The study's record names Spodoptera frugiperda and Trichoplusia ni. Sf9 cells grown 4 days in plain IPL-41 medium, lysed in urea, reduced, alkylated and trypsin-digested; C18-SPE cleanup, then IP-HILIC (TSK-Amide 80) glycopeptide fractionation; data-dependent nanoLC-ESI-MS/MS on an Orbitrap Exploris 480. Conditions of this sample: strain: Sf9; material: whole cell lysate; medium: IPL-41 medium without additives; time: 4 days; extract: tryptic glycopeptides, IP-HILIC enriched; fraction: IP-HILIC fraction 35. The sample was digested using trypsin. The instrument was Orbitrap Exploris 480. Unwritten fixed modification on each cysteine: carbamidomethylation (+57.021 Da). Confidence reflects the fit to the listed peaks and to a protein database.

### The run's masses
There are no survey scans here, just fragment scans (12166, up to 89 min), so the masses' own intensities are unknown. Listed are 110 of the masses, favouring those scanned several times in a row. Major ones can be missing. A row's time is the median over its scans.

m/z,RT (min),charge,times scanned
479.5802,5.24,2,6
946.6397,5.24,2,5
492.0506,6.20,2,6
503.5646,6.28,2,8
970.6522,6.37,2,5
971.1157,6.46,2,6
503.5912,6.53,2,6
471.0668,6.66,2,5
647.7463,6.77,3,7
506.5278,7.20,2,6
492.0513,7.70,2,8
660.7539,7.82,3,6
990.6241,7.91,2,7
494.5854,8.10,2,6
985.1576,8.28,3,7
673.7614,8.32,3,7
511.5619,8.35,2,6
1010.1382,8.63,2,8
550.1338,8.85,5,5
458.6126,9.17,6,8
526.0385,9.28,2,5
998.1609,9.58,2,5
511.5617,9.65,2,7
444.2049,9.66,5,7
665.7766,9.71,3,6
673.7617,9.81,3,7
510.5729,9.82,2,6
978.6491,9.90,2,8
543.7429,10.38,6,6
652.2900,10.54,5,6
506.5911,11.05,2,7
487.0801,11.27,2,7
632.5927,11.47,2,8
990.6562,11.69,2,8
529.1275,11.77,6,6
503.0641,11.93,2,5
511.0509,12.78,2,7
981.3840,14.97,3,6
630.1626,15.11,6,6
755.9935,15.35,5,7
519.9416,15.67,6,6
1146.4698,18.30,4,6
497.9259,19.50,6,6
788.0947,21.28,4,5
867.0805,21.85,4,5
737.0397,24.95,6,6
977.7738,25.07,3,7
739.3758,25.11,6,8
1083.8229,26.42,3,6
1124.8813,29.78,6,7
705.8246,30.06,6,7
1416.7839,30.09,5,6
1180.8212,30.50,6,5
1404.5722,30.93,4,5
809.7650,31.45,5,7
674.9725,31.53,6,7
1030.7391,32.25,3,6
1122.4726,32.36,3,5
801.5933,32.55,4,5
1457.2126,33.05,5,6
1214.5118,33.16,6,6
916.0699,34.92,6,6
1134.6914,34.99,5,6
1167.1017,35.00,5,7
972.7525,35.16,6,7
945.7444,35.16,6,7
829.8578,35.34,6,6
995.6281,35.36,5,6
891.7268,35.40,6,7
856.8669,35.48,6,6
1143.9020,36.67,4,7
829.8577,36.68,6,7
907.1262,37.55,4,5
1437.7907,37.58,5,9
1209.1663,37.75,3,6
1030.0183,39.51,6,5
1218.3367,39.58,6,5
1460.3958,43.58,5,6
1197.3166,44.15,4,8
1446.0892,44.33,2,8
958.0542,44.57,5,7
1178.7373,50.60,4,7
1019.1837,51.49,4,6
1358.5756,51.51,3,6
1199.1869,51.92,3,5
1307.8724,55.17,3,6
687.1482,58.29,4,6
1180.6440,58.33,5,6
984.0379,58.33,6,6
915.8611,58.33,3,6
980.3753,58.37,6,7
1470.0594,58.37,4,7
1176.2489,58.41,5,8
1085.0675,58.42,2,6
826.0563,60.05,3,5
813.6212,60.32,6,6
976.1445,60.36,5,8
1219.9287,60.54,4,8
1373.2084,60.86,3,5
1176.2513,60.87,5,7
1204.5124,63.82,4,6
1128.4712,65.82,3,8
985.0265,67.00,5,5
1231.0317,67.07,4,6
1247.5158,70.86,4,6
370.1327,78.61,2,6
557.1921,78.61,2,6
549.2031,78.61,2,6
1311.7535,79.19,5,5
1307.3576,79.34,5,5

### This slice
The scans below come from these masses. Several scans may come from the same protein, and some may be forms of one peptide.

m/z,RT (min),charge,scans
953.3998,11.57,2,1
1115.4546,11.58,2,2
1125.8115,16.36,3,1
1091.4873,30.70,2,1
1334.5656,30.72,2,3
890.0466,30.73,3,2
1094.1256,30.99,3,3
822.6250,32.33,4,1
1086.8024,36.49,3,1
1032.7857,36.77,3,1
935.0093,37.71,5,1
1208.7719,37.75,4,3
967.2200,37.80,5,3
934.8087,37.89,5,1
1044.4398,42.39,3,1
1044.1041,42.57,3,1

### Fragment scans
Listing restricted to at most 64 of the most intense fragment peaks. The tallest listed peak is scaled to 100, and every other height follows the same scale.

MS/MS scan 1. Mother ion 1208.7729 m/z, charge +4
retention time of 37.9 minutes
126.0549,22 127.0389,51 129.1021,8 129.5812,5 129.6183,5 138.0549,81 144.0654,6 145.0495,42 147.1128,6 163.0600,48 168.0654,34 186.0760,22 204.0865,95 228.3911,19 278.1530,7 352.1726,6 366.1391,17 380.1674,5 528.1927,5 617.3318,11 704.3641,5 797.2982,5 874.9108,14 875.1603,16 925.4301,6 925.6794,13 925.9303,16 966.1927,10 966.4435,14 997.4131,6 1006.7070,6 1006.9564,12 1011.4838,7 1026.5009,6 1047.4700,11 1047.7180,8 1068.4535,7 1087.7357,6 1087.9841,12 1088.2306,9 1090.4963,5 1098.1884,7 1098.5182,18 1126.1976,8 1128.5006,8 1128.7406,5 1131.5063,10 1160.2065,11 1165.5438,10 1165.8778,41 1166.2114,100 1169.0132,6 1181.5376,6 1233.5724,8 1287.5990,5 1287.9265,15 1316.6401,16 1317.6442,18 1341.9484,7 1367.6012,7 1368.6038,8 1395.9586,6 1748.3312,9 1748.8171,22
Proposed sequence: unknown

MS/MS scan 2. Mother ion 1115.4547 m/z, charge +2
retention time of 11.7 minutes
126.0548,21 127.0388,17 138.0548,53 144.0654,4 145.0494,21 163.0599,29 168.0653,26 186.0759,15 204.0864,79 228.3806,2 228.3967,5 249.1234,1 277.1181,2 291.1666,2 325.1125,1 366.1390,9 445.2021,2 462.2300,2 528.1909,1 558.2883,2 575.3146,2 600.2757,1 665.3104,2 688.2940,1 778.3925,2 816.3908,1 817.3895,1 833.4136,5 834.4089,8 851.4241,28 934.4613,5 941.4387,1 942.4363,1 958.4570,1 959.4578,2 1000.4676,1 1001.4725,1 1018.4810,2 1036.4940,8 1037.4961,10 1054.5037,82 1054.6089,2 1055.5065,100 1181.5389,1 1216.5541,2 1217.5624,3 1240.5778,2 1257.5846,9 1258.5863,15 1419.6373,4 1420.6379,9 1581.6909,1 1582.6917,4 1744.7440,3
Proposed sequence: EFLGN[Glycan:HexNAc2Hex6]GSK [fairly high, 90%]
Annotated peaks:
  291.1666 y(3)
  462.2300 y(5)
  575.3146 y(6)
  277.1181 b(2)
  445.2021 y(5)-NH3
  558.2883 y(6)-NH3
  600.2757 b(6)-H2O
  688.2940 b(7)-NH3
  249.1234 a(2)
  138.0548 HexNAc fragment
  144.0654 HexNAc fragment
  168.0653 HexNAc-2H2O
  186.0759 HexNAc-H2O
  204.0864 HexNAc
  366.1390 HexHexNAc
  528.1909 Hex2HexNAc
  851.4241 Y0
  1054.5037 Y1
  1257.5846 Y2
  1419.6373 Y3
  1581.6909 Y4
  1055.5065 Y1 13C

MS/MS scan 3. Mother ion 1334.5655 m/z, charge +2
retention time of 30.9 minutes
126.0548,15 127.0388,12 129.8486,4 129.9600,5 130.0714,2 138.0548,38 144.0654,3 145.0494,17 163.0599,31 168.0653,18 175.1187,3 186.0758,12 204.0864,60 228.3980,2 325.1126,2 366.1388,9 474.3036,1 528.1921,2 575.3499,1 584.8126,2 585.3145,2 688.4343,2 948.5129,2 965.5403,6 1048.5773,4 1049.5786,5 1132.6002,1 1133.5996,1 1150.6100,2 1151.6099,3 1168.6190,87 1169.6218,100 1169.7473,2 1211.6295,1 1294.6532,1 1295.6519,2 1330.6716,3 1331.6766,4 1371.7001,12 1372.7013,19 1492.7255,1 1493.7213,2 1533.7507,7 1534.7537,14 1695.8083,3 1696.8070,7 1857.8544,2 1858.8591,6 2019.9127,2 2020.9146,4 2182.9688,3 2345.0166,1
Proposed sequence: YN[Glycan:HexNAc2Hex8]ITTVVR [fairly high, 90%]
Annotated peaks:
  175.1187 y(1)
  474.3036 y(4)
  575.3499 y(5)
  688.4343 y(6)
  138.0548 HexNAc fragment
  144.0654 HexNAc fragment
  168.0653 HexNAc-2H2O
  186.0758 HexNAc-H2O
  204.0864 HexNAc
  366.1388 HexHexNAc
  528.1921 Hex2HexNAc
  584.8126 Y1(2+)
  965.5403 Y0
  1168.6190 Y1
  1371.7001 Y2
  1533.7507 Y3
  1695.8083 Y4
  1857.8544 Y5
  585.3145 Y1(2+) 13C
  1169.6218 Y1 13C
  1372.7013 Y2 13C

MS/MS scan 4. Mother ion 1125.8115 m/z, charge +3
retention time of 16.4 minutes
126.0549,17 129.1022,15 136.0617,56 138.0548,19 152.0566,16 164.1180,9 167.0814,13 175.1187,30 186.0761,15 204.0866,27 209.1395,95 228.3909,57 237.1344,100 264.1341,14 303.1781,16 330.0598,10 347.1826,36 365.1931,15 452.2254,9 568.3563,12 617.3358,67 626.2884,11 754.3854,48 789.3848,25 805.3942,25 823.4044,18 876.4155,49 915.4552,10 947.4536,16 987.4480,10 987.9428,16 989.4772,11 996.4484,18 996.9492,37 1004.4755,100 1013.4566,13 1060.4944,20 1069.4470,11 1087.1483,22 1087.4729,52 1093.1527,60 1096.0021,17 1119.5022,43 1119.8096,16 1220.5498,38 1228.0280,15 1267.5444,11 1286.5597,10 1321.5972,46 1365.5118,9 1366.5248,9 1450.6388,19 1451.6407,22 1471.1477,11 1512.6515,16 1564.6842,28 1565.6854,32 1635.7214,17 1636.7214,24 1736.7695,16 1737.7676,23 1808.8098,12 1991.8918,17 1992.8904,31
Proposed sequence: HVQSSSKS[Phospho]PS[Phospho]PTPSATANETTDGASGDSQVQR picked at isotope +1 [fairly high, 85%]; or HVQSSSKS[Phospho]PSPT[Phospho]PSATANETTDGASGDSQVQR picked at isotope +1 [very low, 10%]
Positional isomers that this scan does not fully resolve.
Annotated peaks under the best match:
  175.1187 y(1)
  303.1781 y(2)
  617.3358 y(5)
  789.3848 y(7)
  876.4155 y(8)
  947.4536 y(9)
  1004.4755 y(10)
  1119.5022 y(11)
  1220.5498 y(12)
  1321.5972 y(13)
  1450.6388 y(14)
  1564.6842 y(15)
  1635.7214 y(16)
  1736.7695 y(17)
  1991.8918 y(20)
  996.4484 y(20)(2+)
  237.1344 b(2)
  365.1931 b(3)
  452.2254 b(4)
  626.2884 b(6)
  754.3854 b(7)
  987.4480 y(10)-NH3
  987.9428 y(20)-NH3(2+)
  347.1826 b(3)-H2O
  823.4044 b(8)-H3PO4
  1365.5118 b(12)-H2O
  209.1395 a(2)
  1119.8096 precursor-NH3(3+)
  996.9492 y(20)(2+) 13C
  1366.5248 b(12)-H2O 13C
  1451.6407 y(14) 13C
  1565.6854 y(15) 13C
  1636.7214 y(16) 13C
  1737.7676 y(17) 13C
  1992.8904 y(20) 13C

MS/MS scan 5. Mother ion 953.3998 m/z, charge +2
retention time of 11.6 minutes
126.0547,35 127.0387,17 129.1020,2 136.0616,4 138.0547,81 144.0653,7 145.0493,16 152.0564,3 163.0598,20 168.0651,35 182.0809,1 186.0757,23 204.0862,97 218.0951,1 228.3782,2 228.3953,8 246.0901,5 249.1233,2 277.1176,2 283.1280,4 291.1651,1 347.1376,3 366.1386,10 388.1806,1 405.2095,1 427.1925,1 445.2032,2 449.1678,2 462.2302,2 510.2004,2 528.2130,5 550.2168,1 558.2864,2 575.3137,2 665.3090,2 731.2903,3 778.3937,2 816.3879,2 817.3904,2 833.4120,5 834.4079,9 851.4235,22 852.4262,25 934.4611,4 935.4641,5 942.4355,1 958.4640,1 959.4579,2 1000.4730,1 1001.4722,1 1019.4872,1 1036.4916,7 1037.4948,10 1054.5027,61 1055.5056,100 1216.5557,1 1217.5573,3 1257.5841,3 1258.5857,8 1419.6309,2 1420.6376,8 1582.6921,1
Proposed sequence: EFLGN[Glycan:HexNAc2Hex4]GSK [fairly high, 90%]
Annotated peaks:
  291.1651 y(3)
  405.2095 y(4)
  462.2302 y(5)
  575.3137 y(6)
  277.1176 b(2)
  129.1020 y(1)-H2O
  388.1806 y(4)-NH3
  445.2032 y(5)-NH3
  558.2864 y(6)-NH3
  249.1233 a(2)
  138.0547 HexNAc fragment
  144.0653 HexNAc fragment
  168.0651 HexNAc-2H2O
  186.0757 HexNAc-H2O
  204.0862 HexNAc
  366.1386 HexHexNAc
  851.4235 Y0
  1054.5027 Y1
  1257.5841 Y2
  1419.6309 Y3

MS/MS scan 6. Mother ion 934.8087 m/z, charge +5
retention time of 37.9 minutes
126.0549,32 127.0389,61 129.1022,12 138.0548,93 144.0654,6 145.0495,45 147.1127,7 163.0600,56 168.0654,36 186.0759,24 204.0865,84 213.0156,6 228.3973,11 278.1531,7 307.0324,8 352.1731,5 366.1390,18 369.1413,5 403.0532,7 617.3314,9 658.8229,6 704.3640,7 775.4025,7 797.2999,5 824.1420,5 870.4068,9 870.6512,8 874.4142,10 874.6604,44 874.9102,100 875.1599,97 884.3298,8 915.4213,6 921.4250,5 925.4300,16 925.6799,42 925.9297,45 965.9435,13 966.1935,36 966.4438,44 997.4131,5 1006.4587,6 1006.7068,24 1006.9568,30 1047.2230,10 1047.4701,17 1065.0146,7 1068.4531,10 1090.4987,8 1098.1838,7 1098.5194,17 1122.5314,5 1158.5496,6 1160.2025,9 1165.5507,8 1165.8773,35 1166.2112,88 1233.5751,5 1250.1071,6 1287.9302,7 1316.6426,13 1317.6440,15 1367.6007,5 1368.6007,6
Proposed sequence: no confident match

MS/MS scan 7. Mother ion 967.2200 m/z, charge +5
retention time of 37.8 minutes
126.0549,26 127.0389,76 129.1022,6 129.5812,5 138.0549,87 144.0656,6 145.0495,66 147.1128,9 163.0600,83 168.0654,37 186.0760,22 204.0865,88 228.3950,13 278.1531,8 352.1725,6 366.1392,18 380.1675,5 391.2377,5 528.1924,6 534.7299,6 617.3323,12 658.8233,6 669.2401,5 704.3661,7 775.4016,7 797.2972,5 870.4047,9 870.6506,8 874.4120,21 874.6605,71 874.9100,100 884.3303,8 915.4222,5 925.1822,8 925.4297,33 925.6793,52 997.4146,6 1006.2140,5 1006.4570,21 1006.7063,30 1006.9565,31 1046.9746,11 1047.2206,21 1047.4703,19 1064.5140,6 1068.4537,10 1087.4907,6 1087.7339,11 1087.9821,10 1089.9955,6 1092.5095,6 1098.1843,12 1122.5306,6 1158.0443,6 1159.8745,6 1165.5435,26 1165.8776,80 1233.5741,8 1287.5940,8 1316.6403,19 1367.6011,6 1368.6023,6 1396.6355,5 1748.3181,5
Proposed sequence: GANHCEQSIALADGKNATHPDESLASPELMK, carrying an N-glycan of composition HexNAc2Hex7 (+1540.529 Da) at an undetermined site [fairly high, 90%]
Annotated peaks:
  147.1128 y(1)
  278.1531 y(2)
  391.2377 y(3)
  617.3323 y(5)
  704.3661 y(6)
  775.4016 y(7)
  1316.6403 y(12)
  658.8233 y(12)(2+)
  380.1675 b(4)
  669.2401 b(6)
  797.2972 b(7)
  884.3303 b(8)
  997.4146 b(9)
  1068.4537 b(10)
  534.7299 b(10)(2+)
  1367.6011 b(13)
  129.1022 y(1)-H2O
  352.1725 a(4)
  138.0549 HexNAc fragment
  144.0656 HexNAc fragment
  168.0654 HexNAc-2H2O
  186.0760 HexNAc-H2O
  204.0865 HexNAc
  366.1392 HexHexNAc
  528.1924 Hex2HexNAc
  874.4120 Y1(4+)
  925.1822 Y2(4+)
  1006.2140 Y4(4+)
  1165.5435 Y1(3+)
  874.6605 Y1(4+) 13C
  874.9100 Y1(4+) 13C2
  925.4297 Y2(4+) 13C
  925.6793 Y2(4+) 13C2
  1006.4570 Y4(4+) 13C
  1006.7063 Y4(4+) 13C2
  1006.9565 Y4(4+) 13C3
  1165.8776 Y1(3+) 13C
  1368.6023 b(13) 13C

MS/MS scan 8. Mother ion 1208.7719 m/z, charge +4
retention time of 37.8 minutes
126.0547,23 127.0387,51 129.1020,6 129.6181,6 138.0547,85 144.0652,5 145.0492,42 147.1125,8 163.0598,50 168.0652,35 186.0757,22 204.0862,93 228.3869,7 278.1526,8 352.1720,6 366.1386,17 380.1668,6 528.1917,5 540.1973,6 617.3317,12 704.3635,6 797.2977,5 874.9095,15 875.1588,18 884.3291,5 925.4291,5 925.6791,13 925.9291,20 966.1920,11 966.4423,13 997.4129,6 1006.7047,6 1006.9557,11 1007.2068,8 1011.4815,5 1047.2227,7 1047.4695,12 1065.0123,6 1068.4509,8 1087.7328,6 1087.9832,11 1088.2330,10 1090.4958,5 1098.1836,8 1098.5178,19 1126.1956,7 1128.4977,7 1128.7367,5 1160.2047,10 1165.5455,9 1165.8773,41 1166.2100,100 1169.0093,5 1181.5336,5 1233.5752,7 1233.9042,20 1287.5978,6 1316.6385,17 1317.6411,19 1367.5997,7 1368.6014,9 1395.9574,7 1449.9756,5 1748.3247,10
Proposed sequence: not identified

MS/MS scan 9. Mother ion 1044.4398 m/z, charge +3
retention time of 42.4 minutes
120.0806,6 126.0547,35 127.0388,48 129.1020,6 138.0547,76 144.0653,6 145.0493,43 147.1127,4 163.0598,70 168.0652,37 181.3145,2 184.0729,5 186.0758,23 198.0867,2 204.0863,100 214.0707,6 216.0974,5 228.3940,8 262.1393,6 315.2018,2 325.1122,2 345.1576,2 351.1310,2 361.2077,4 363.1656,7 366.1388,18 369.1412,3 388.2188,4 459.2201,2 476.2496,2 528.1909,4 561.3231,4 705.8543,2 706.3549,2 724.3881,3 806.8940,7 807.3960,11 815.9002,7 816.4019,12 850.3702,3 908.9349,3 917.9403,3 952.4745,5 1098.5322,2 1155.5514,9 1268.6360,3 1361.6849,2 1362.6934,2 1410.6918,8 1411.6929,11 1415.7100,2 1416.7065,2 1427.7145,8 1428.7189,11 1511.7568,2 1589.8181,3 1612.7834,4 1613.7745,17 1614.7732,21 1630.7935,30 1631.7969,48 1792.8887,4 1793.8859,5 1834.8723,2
Proposed sequence: QSFIGGN[Glycan:HexNAc2Hex8]YSLVDK picked at isotope +1 [fairly high, 90%]
Annotated peaks:
  147.1127 y(1)
  262.1393 y(2)
  361.2077 y(3)
  561.3231 y(5)
  724.3881 y(6)
  952.4745 y(9)
  216.0974 b(2)
  363.1656 b(3)
  476.2496 b(4)
  129.1020 y(1)-H2O
  198.0867 b(2)-H2O
  345.1576 b(3)-H2O
  459.2201 b(4)-NH3
  850.3702 b(8)-NH3
  138.0547 HexNAc fragment
  144.0653 HexNAc fragment
  168.0652 HexNAc-2H2O
  186.0758 HexNAc-H2O
  204.0863 HexNAc
  366.1388 HexHexNAc
  528.1909 Hex2HexNAc
  815.9002 Y1(2+)
  1427.7145 Y0
  1630.7935 Y1
  120.0806 imm(F)
  816.4019 Y1(2+) 13C
  1428.7189 Y0 13C
  1631.7969 Y1 13C

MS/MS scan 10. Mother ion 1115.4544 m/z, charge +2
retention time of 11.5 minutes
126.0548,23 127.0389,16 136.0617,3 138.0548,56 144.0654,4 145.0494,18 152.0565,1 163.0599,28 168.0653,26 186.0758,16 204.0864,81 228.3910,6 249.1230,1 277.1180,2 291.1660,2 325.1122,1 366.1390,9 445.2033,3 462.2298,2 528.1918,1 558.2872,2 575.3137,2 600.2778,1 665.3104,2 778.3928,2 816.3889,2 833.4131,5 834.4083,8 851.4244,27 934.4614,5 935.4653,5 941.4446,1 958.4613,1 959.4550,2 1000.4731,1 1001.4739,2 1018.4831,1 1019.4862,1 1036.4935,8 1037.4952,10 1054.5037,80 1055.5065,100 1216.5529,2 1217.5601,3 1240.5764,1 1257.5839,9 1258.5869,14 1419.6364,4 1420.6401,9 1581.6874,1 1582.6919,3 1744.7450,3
Proposed sequence: EFLGN[Glycan:HexNAc2Hex6]GSK [fairly high, 90%]
Annotated peaks:
  291.1660 y(3)
  462.2298 y(5)
  575.3137 y(6)
  277.1180 b(2)
  445.2033 y(5)-NH3
  558.2872 y(6)-NH3
  600.2778 b(6)-H2O
  249.1230 a(2)
  138.0548 HexNAc fragment
  144.0654 HexNAc fragment
  168.0653 HexNAc-2H2O
  186.0758 HexNAc-H2O
  204.0864 HexNAc
  366.1390 HexHexNAc
  528.1918 Hex2HexNAc
  851.4244 Y0
  1054.5037 Y1
  1257.5839 Y2
  1419.6364 Y3
  1581.6874 Y4
  1055.5065 Y1 13C

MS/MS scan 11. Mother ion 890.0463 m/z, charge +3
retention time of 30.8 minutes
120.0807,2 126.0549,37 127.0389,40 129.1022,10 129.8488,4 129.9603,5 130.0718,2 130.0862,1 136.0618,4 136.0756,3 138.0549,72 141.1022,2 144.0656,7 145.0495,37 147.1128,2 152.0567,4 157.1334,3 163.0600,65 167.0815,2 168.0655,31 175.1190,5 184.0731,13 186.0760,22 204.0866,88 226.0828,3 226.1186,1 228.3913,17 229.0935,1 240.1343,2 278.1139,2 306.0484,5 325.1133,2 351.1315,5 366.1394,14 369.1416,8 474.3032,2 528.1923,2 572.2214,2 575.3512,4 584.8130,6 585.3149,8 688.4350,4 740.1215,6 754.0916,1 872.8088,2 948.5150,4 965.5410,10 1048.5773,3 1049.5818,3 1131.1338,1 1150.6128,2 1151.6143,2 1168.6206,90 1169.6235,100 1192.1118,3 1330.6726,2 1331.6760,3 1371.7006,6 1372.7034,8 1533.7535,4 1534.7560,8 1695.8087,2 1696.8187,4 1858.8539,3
Proposed sequence: YN[Glycan:HexNAc2Hex8]ITTVVR [fairly high, 90%]
Annotated peaks:
  175.1190 y(1)
  474.3032 y(4)
  575.3512 y(5)
  688.4350 y(6)
  278.1139 b(2)
  138.0549 HexNAc fragment
  144.0656 HexNAc fragment
  168.0655 HexNAc-2H2O
  186.0760 HexNAc-H2O
  204.0866 HexNAc
  366.1394 HexHexNAc
  528.1923 Hex2HexNAc
  584.8130 Y1(2+)
  965.5410 Y0
  1168.6206 Y1
  1371.7006 Y2
  1533.7535 Y3
  1695.8087 Y4
  136.0756 imm(Y)
  585.3149 Y1(2+) 13C
  1169.6235 Y1 13C
  1372.7034 Y2 13C
  1534.7560 Y3 13C
  1696.8187 Y4 13C

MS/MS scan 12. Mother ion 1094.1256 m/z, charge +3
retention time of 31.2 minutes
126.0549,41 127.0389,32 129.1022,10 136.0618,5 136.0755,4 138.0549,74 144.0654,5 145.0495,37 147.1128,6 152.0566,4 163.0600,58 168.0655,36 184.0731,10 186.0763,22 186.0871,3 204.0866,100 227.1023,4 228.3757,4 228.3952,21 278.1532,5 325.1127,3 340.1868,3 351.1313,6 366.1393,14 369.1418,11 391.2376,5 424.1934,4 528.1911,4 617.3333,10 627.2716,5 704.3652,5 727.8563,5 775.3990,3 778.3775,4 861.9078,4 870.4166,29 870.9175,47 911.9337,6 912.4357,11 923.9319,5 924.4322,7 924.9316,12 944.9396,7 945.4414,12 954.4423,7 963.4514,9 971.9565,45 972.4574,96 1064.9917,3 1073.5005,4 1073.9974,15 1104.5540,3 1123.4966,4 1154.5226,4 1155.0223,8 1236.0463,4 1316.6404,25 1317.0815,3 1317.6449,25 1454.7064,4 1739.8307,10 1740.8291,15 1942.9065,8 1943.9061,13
Proposed sequence: N[Glycan:HexNAc2Hex7]ATHPDESLASPELMK [fairly high, 90%]
Annotated peaks:
  147.1128 y(1)
  278.1532 y(2)
  391.2376 y(3)
  617.3333 y(5)
  704.3652 y(6)
  775.3990 y(7)
  1104.5540 y(10)
  1316.6404 y(12)
  186.0871 b(2)
  424.1934 b(4)
  1123.4966 b(11)
  129.1022 y(1)-H2O
  138.0549 HexNAc fragment
  144.0654 HexNAc fragment
  168.0655 HexNAc-2H2O
  186.0763 HexNAc-H2O
  204.0866 HexNAc
  366.1393 HexHexNAc
  528.1911 Hex2HexNAc
  870.4166 Y0(2+)
  971.9565 Y1(2+)
  1073.5005 Y2(2+)
  1154.5226 Y3(2+)
  1739.8307 Y0
  1942.9065 Y1
  227.1023 int(PE)
  340.1868 int(PEL)
  870.9175 Y0(2+) 13C
  972.4574 Y1(2+) 13C
  1155.0223 Y3(2+) 13C
  1317.6449 y(12) 13C
  1740.8291 Y0 13C
  1943.9061 Y1 13C

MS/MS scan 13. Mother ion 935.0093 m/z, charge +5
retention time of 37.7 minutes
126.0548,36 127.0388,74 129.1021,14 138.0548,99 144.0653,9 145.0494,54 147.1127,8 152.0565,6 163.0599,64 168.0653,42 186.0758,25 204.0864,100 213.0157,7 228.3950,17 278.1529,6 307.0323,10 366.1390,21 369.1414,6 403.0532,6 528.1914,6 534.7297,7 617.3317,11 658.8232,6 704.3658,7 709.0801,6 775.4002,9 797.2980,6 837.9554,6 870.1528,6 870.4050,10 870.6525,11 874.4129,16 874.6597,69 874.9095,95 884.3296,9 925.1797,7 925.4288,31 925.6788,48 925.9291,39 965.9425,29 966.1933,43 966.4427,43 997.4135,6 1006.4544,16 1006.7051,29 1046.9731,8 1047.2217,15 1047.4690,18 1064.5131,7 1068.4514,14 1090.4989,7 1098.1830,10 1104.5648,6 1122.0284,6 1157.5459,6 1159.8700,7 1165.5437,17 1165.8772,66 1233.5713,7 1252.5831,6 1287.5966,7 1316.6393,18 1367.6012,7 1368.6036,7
Proposed sequence: no reliable match

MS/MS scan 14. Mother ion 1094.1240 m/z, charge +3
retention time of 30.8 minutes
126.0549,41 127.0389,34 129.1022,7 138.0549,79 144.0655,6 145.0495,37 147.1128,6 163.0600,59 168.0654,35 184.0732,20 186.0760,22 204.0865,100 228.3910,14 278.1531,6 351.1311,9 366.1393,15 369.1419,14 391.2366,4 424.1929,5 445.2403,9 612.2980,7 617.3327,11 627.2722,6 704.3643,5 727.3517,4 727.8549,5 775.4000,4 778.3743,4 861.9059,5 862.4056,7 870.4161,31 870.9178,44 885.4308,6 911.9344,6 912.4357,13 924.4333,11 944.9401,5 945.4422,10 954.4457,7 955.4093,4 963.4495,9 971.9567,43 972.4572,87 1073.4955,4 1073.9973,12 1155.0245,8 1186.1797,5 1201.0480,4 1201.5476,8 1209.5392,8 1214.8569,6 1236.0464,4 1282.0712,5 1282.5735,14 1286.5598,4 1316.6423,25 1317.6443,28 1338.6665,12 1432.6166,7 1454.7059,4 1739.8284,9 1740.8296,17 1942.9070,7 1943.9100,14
Proposed sequence: N[Glycan:HexNAc2Hex7]ATHPDESLASPELMK [fairly high, 90%]
Annotated peaks:
  147.1128 y(1)
  278.1531 y(2)
  391.2366 y(3)
  617.3327 y(5)
  704.3643 y(6)
  775.4000 y(7)
  1316.6423 y(12)
  727.3517 y(13)(2+)
  424.1929 b(4)
  129.1022 y(1)-H2O
  138.0549 HexNAc fragment
  144.0655 HexNAc fragment
  168.0654 HexNAc-2H2O
  186.0760 HexNAc-H2O
  204.0865 HexNAc
  366.1393 HexHexNAc
  870.4161 Y0(2+)
  971.9567 Y1(2+)
  1073.4955 Y2(2+)
  1739.8284 Y0
  1942.9070 Y1
  727.8549 y(13)(2+) 13C
  870.9178 Y0(2+) 13C
  972.4572 Y1(2+) 13C
  1317.6443 y(12) 13C
  1740.8296 Y0 13C
  1943.9100 Y1 13C

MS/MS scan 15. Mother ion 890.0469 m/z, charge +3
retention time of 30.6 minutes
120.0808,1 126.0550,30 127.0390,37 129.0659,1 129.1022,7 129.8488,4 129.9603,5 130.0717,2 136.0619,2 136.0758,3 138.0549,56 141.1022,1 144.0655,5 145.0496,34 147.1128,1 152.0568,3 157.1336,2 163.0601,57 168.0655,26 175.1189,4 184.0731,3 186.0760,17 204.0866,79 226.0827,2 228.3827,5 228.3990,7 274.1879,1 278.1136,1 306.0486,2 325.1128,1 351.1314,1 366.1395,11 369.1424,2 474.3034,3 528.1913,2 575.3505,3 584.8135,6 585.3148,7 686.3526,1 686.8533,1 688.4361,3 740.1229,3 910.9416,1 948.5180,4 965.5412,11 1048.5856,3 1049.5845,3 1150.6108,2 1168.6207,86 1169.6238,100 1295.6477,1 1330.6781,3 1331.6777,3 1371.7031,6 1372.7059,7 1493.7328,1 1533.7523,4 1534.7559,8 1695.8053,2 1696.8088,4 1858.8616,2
Proposed sequence: YN[Glycan:HexNAc2Hex8]ITTVVR [fairly high, 90%]
Annotated peaks:
  175.1189 y(1)
  274.1879 y(2)
  474.3034 y(4)
  575.3505 y(5)
  688.4361 y(6)
  278.1136 b(2)
  138.0549 HexNAc fragment
  144.0655 HexNAc fragment
  168.0655 HexNAc-2H2O
  186.0760 HexNAc-H2O
  204.0866 HexNAc
  366.1395 HexHexNAc
  528.1913 Hex2HexNAc
  584.8135 Y1(2+)
  686.3526 Y2(2+)
  965.5412 Y0
  1168.6207 Y1
  1371.7031 Y2
  1533.7523 Y3
  1695.8053 Y4
  136.0758 imm(Y)
  585.3148 Y1(2+) 13C
  686.8533 Y2(2+) 13C
  1169.6238 Y1 13C
  1372.7059 Y2 13C
  1534.7559 Y3 13C

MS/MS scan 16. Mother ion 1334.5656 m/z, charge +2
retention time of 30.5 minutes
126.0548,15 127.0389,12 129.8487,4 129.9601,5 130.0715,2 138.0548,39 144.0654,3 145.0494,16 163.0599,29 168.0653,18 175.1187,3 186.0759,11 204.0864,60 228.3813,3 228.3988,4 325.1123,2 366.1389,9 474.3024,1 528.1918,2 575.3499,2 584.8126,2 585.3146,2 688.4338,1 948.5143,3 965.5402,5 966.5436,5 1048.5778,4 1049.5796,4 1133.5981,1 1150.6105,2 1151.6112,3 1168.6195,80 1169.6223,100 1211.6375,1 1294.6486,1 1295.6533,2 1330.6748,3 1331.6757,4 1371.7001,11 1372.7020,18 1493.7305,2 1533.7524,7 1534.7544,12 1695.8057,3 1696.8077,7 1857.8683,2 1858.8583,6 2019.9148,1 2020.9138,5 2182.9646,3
Proposed sequence: YN[Glycan:HexNAc2Hex8]ITTVVR [fairly high, 90%]
Annotated peaks:
  175.1187 y(1)
  474.3024 y(4)
  575.3499 y(5)
  688.4338 y(6)
  138.0548 HexNAc fragment
  144.0654 HexNAc fragment
  168.0653 HexNAc-2H2O
  186.0759 HexNAc-H2O
  204.0864 HexNAc
  366.1389 HexHexNAc
  528.1918 Hex2HexNAc
  584.8126 Y1(2+)
  965.5402 Y0
  1168.6195 Y1
  1371.7001 Y2
  1533.7524 Y3
  1695.8057 Y4
  1857.8683 Y5
  585.3146 Y1(2+) 13C
  966.5436 Y0 13C
  1169.6223 Y1 13C
  1372.7020 Y2 13C
  1534.7544 Y3 13C

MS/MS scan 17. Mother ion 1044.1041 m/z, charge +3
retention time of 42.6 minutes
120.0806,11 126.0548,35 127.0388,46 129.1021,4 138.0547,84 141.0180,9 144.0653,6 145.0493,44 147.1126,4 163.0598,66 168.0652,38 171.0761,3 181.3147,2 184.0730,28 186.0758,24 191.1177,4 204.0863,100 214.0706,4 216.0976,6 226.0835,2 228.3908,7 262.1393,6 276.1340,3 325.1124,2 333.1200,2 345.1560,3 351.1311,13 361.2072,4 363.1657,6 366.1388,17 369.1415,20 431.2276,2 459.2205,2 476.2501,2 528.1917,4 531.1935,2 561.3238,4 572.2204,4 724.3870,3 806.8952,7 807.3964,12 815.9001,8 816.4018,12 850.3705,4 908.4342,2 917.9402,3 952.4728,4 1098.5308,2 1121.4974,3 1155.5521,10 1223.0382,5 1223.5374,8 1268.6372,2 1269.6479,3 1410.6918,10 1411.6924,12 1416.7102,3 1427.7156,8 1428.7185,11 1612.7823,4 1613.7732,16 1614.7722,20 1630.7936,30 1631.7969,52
Proposed sequence: QSFIGGN[Glycan:HexNAc2Hex8]YSLVDK [fairly high, 90%]
Annotated peaks:
  147.1126 y(1)
  262.1393 y(2)
  361.2072 y(3)
  561.3238 y(5)
  724.3870 y(6)
  952.4728 y(9)
  216.0976 b(2)
  363.1657 b(3)
  476.2501 b(4)
  129.1021 y(1)-H2O
  345.1560 b(3)-H2O
  459.2205 b(4)-NH3
  850.3705 b(8)-NH3
  138.0547 HexNAc fragment
  144.0653 HexNAc fragment
  168.0652 HexNAc-2H2O
  186.0758 HexNAc-H2O
  204.0863 HexNAc
  366.1388 HexHexNAc
  528.1917 Hex2HexNAc
  815.9001 Y1(2+)
  1427.7156 Y0
  1630.7936 Y1
  120.0806 imm(F)
  816.4018 Y1(2+) 13C
  1428.7185 Y0 13C
  1631.7969 Y1 13C

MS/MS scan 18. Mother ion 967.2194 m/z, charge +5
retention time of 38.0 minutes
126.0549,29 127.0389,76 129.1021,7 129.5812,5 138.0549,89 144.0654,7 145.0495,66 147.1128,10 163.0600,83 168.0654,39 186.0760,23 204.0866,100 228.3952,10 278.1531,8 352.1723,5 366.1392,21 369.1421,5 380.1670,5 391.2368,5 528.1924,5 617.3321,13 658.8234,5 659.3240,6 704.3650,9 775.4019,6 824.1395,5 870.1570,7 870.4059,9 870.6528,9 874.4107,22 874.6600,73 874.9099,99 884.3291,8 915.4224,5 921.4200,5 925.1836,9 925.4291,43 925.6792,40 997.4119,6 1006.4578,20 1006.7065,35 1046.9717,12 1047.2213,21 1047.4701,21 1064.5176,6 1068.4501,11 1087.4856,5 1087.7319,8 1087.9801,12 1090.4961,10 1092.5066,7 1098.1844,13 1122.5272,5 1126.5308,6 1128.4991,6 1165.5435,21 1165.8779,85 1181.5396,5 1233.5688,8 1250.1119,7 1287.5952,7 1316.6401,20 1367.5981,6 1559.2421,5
Proposed sequence: GANHCEQSIALADGKNATHPDESLASPELMK and an N-glycan of composition HexNAc2Hex7 (+1540.529 Da), position not fixed by the fragments [fairly high, 90%]
Annotated peaks:
  147.1128 y(1)
  278.1531 y(2)
  391.2368 y(3)
  617.3321 y(5)
  704.3650 y(6)
  775.4019 y(7)
  1316.6401 y(12)
  658.8234 y(12)(2+)
  380.1670 b(4)
  884.3291 b(8)
  997.4119 b(9)
  1068.4501 b(10)
  1181.5396 b(11)
  1367.5981 b(13)
  129.1021 y(1)-H2O
  352.1723 a(4)
  138.0549 HexNAc fragment
  144.0654 HexNAc fragment
  168.0654 HexNAc-2H2O
  186.0760 HexNAc-H2O
  204.0866 HexNAc
  366.1392 HexHexNAc
  528.1924 Hex2HexNAc
  874.4107 Y1(4+)
  925.1836 Y2(4+)
  1165.5435 Y1(3+)
  659.3240 y(12)(2+) 13C
  874.6600 Y1(4+) 13C
  874.9099 Y1(4+) 13C2

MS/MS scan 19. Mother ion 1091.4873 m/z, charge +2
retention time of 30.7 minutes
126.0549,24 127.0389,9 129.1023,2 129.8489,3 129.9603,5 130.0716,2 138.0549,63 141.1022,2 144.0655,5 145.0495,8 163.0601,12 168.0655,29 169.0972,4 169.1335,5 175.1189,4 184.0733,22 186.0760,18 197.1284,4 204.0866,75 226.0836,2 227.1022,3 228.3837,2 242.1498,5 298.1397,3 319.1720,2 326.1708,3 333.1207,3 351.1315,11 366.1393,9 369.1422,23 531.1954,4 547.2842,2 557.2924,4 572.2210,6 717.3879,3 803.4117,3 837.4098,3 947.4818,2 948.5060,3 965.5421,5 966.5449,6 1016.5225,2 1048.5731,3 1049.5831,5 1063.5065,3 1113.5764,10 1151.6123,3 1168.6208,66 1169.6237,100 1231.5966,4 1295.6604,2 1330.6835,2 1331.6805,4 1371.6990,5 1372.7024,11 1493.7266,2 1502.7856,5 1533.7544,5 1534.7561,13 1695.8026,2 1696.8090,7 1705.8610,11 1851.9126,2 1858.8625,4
Proposed sequence: none found

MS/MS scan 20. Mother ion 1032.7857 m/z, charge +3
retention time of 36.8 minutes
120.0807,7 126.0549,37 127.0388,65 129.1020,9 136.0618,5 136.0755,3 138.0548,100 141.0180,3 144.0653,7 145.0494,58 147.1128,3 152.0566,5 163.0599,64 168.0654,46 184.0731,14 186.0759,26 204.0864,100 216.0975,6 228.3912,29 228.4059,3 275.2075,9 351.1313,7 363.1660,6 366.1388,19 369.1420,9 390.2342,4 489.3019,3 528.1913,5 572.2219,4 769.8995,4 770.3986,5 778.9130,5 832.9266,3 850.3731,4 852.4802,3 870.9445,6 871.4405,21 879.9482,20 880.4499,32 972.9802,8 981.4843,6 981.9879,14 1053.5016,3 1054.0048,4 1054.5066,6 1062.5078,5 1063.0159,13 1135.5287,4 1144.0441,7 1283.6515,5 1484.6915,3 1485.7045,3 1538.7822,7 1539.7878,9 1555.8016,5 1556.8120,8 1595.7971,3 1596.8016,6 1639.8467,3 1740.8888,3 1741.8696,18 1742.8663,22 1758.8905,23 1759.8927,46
Proposed sequence: QSFIGGN[Glycan:HexNAc2Hex7]YSLVDKK [fairly high, 90%]
Annotated peaks:
  147.1128 y(1)
  275.2075 y(2)
  390.2342 y(3)
  489.3019 y(4)
  852.4802 y(7)
  216.0975 b(2)
  363.1660 b(3)
  129.1020 y(1)-H2O
  850.3731 b(8)-NH3
  138.0548 HexNAc fragment
  144.0653 HexNAc fragment
  168.0654 HexNAc-2H2O
  186.0759 HexNAc-H2O
  204.0864 HexNAc
  366.1388 HexHexNAc
  528.1913 Hex2HexNAc
  879.9482 Y1(2+)
  981.4843 Y2(2+)
  1062.5078 Y3(2+)
  1555.8016 Y0
  1758.8905 Y1
  120.0807 imm(F)
  136.0755 imm(Y)
  880.4499 Y1(2+) 13C
  1063.0159 Y3(2+) 13C
  1556.8120 Y0 13C
  1759.8927 Y1 13C

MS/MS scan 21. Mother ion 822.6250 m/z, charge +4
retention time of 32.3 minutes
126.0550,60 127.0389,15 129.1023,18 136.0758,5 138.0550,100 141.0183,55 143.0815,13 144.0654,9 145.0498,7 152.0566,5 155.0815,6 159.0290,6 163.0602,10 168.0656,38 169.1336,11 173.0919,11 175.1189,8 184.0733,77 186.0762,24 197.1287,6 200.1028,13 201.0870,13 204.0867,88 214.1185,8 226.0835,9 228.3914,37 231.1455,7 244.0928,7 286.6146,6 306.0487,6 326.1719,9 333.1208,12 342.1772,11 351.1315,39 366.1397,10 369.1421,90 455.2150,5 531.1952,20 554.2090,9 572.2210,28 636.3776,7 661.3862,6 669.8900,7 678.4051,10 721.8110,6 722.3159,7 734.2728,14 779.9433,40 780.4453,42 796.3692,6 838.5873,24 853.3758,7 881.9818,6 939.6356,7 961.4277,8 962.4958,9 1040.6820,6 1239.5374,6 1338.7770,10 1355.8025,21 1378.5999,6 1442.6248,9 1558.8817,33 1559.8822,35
Proposed sequence: no reliable match

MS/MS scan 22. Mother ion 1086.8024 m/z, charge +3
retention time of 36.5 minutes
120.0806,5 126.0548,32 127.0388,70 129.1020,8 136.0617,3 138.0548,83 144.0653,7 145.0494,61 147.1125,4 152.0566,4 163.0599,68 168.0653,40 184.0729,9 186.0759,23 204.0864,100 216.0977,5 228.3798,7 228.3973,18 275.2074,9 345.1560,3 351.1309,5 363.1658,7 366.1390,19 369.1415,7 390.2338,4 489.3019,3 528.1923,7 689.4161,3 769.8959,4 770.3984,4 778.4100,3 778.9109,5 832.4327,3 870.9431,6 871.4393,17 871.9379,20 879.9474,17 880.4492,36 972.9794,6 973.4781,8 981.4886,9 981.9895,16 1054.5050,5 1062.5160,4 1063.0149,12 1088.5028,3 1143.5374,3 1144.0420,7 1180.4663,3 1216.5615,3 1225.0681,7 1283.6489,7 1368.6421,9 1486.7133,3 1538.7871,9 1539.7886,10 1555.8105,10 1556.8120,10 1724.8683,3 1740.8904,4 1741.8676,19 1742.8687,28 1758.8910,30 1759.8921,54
Proposed sequence: QSFIGGNYSLVDKK plus an N-glycan near 1703 Da; its composition is open [fairly high, 90%]
Annotated peaks:
  147.1125 y(1)
  275.2074 y(2)
  390.2338 y(3)
  489.3019 y(4)
  689.4161 y(6)
  216.0977 b(2)
  363.1658 b(3)
  129.1020 y(1)-H2O
  345.1560 b(3)-H2O
  138.0548 HexNAc fragment
  144.0653 HexNAc fragment
  168.0653 HexNAc-2H2O
  186.0759 HexNAc-H2O
  204.0864 HexNAc
  366.1390 HexHexNAc
  528.1923 Hex2HexNAc
  778.4100 Y0(2+)
  879.9474 Y1(2+)
  981.4886 Y2(2+)
  1062.5160 Y3(2+)
  1143.5374 Y4(2+)
  1555.8105 Y0
  1758.8910 Y1
  120.0806 imm(F)
  778.9109 Y0(2+) 13C
  880.4492 Y1(2+) 13C
  981.9895 Y2(2+) 13C
  1144.0420 Y4(2+) 13C
  1556.8120 Y0 13C
  1759.8921 Y1 13C

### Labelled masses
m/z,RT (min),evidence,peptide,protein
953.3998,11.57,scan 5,EFLGN[Glycan:HexNAc2Hex4]GSK,Heparanase (A0A2H1VBP0)
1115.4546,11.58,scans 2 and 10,EFLGN[Glycan:HexNAc2Hex6]GSK,Heparanase (A0A2H1VBP0)
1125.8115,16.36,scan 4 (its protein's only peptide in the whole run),HVQSSSKS[Phospho]PS[Phospho]PTPSATANETTDGASGDSQVQR picked at isotope +1 (site uncertain),Tudor and KH domain-containing protein homolog isoform X1 (A0A9R0EUJ3) (rests on one peptide)
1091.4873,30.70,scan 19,not assigned,-
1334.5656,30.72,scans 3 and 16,YN[Glycan:HexNAc2Hex8]ITTVVR,Heparanase (A0A2H1VBP0)
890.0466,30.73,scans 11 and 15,YN[Glycan:HexNAc2Hex8]ITTVVR,Heparanase (A0A2H1VBP0)
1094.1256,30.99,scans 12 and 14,N[Glycan:HexNAc2Hex7]ATHPDESLASPELMK,Carboxylic ester hydrolase (A0A2H1V6U9)
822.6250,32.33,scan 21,not assigned,-
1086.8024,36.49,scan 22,QSFIGGNYSLVDKK carrying about 1703 Da of N-glycan of unsettled composition,Heparanase (A0A2H1VBP0)
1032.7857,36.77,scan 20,QSFIGGN[Glycan:HexNAc2Hex7]YSLVDKK,Heparanase (A0A2H1VBP0)
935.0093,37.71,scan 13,not assigned,-
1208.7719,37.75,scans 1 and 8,not assigned,-
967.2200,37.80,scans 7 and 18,GANHCEQSIALADGKNATHPDESLASPELMK + an N-glycan of composition HexNAc2Hex7 (+1540.529 Da) (site open),Carboxylic ester hydrolase (A0A2H1V6U9)
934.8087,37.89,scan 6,not assigned,-
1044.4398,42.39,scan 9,QSFIGGN[Glycan:HexNAc2Hex8]YSLVDK picked at isotope +1,Heparanase (A0A2H1VBP0)
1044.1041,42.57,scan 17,QSFIGGN[Glycan:HexNAc2Hex8]YSLVDK,Heparanase (A0A2H1VBP0)

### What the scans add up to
- Scans 2, 3, 5, 9, 10, 11, 15, 16, 17, 20 and 22: 4 peptides of Heparanase (LOC118262660, A0A2H1VBP0). These scans cover residues 257-264 and 350-371 of its 514 residues.
- Scans 7, 12, 14 and 18: 2 peptides of Carboxylic ester hydrolase (SFRICE041879.2, A0A2H1V6U9). These scans cover residues 444-474 of its 558 residues.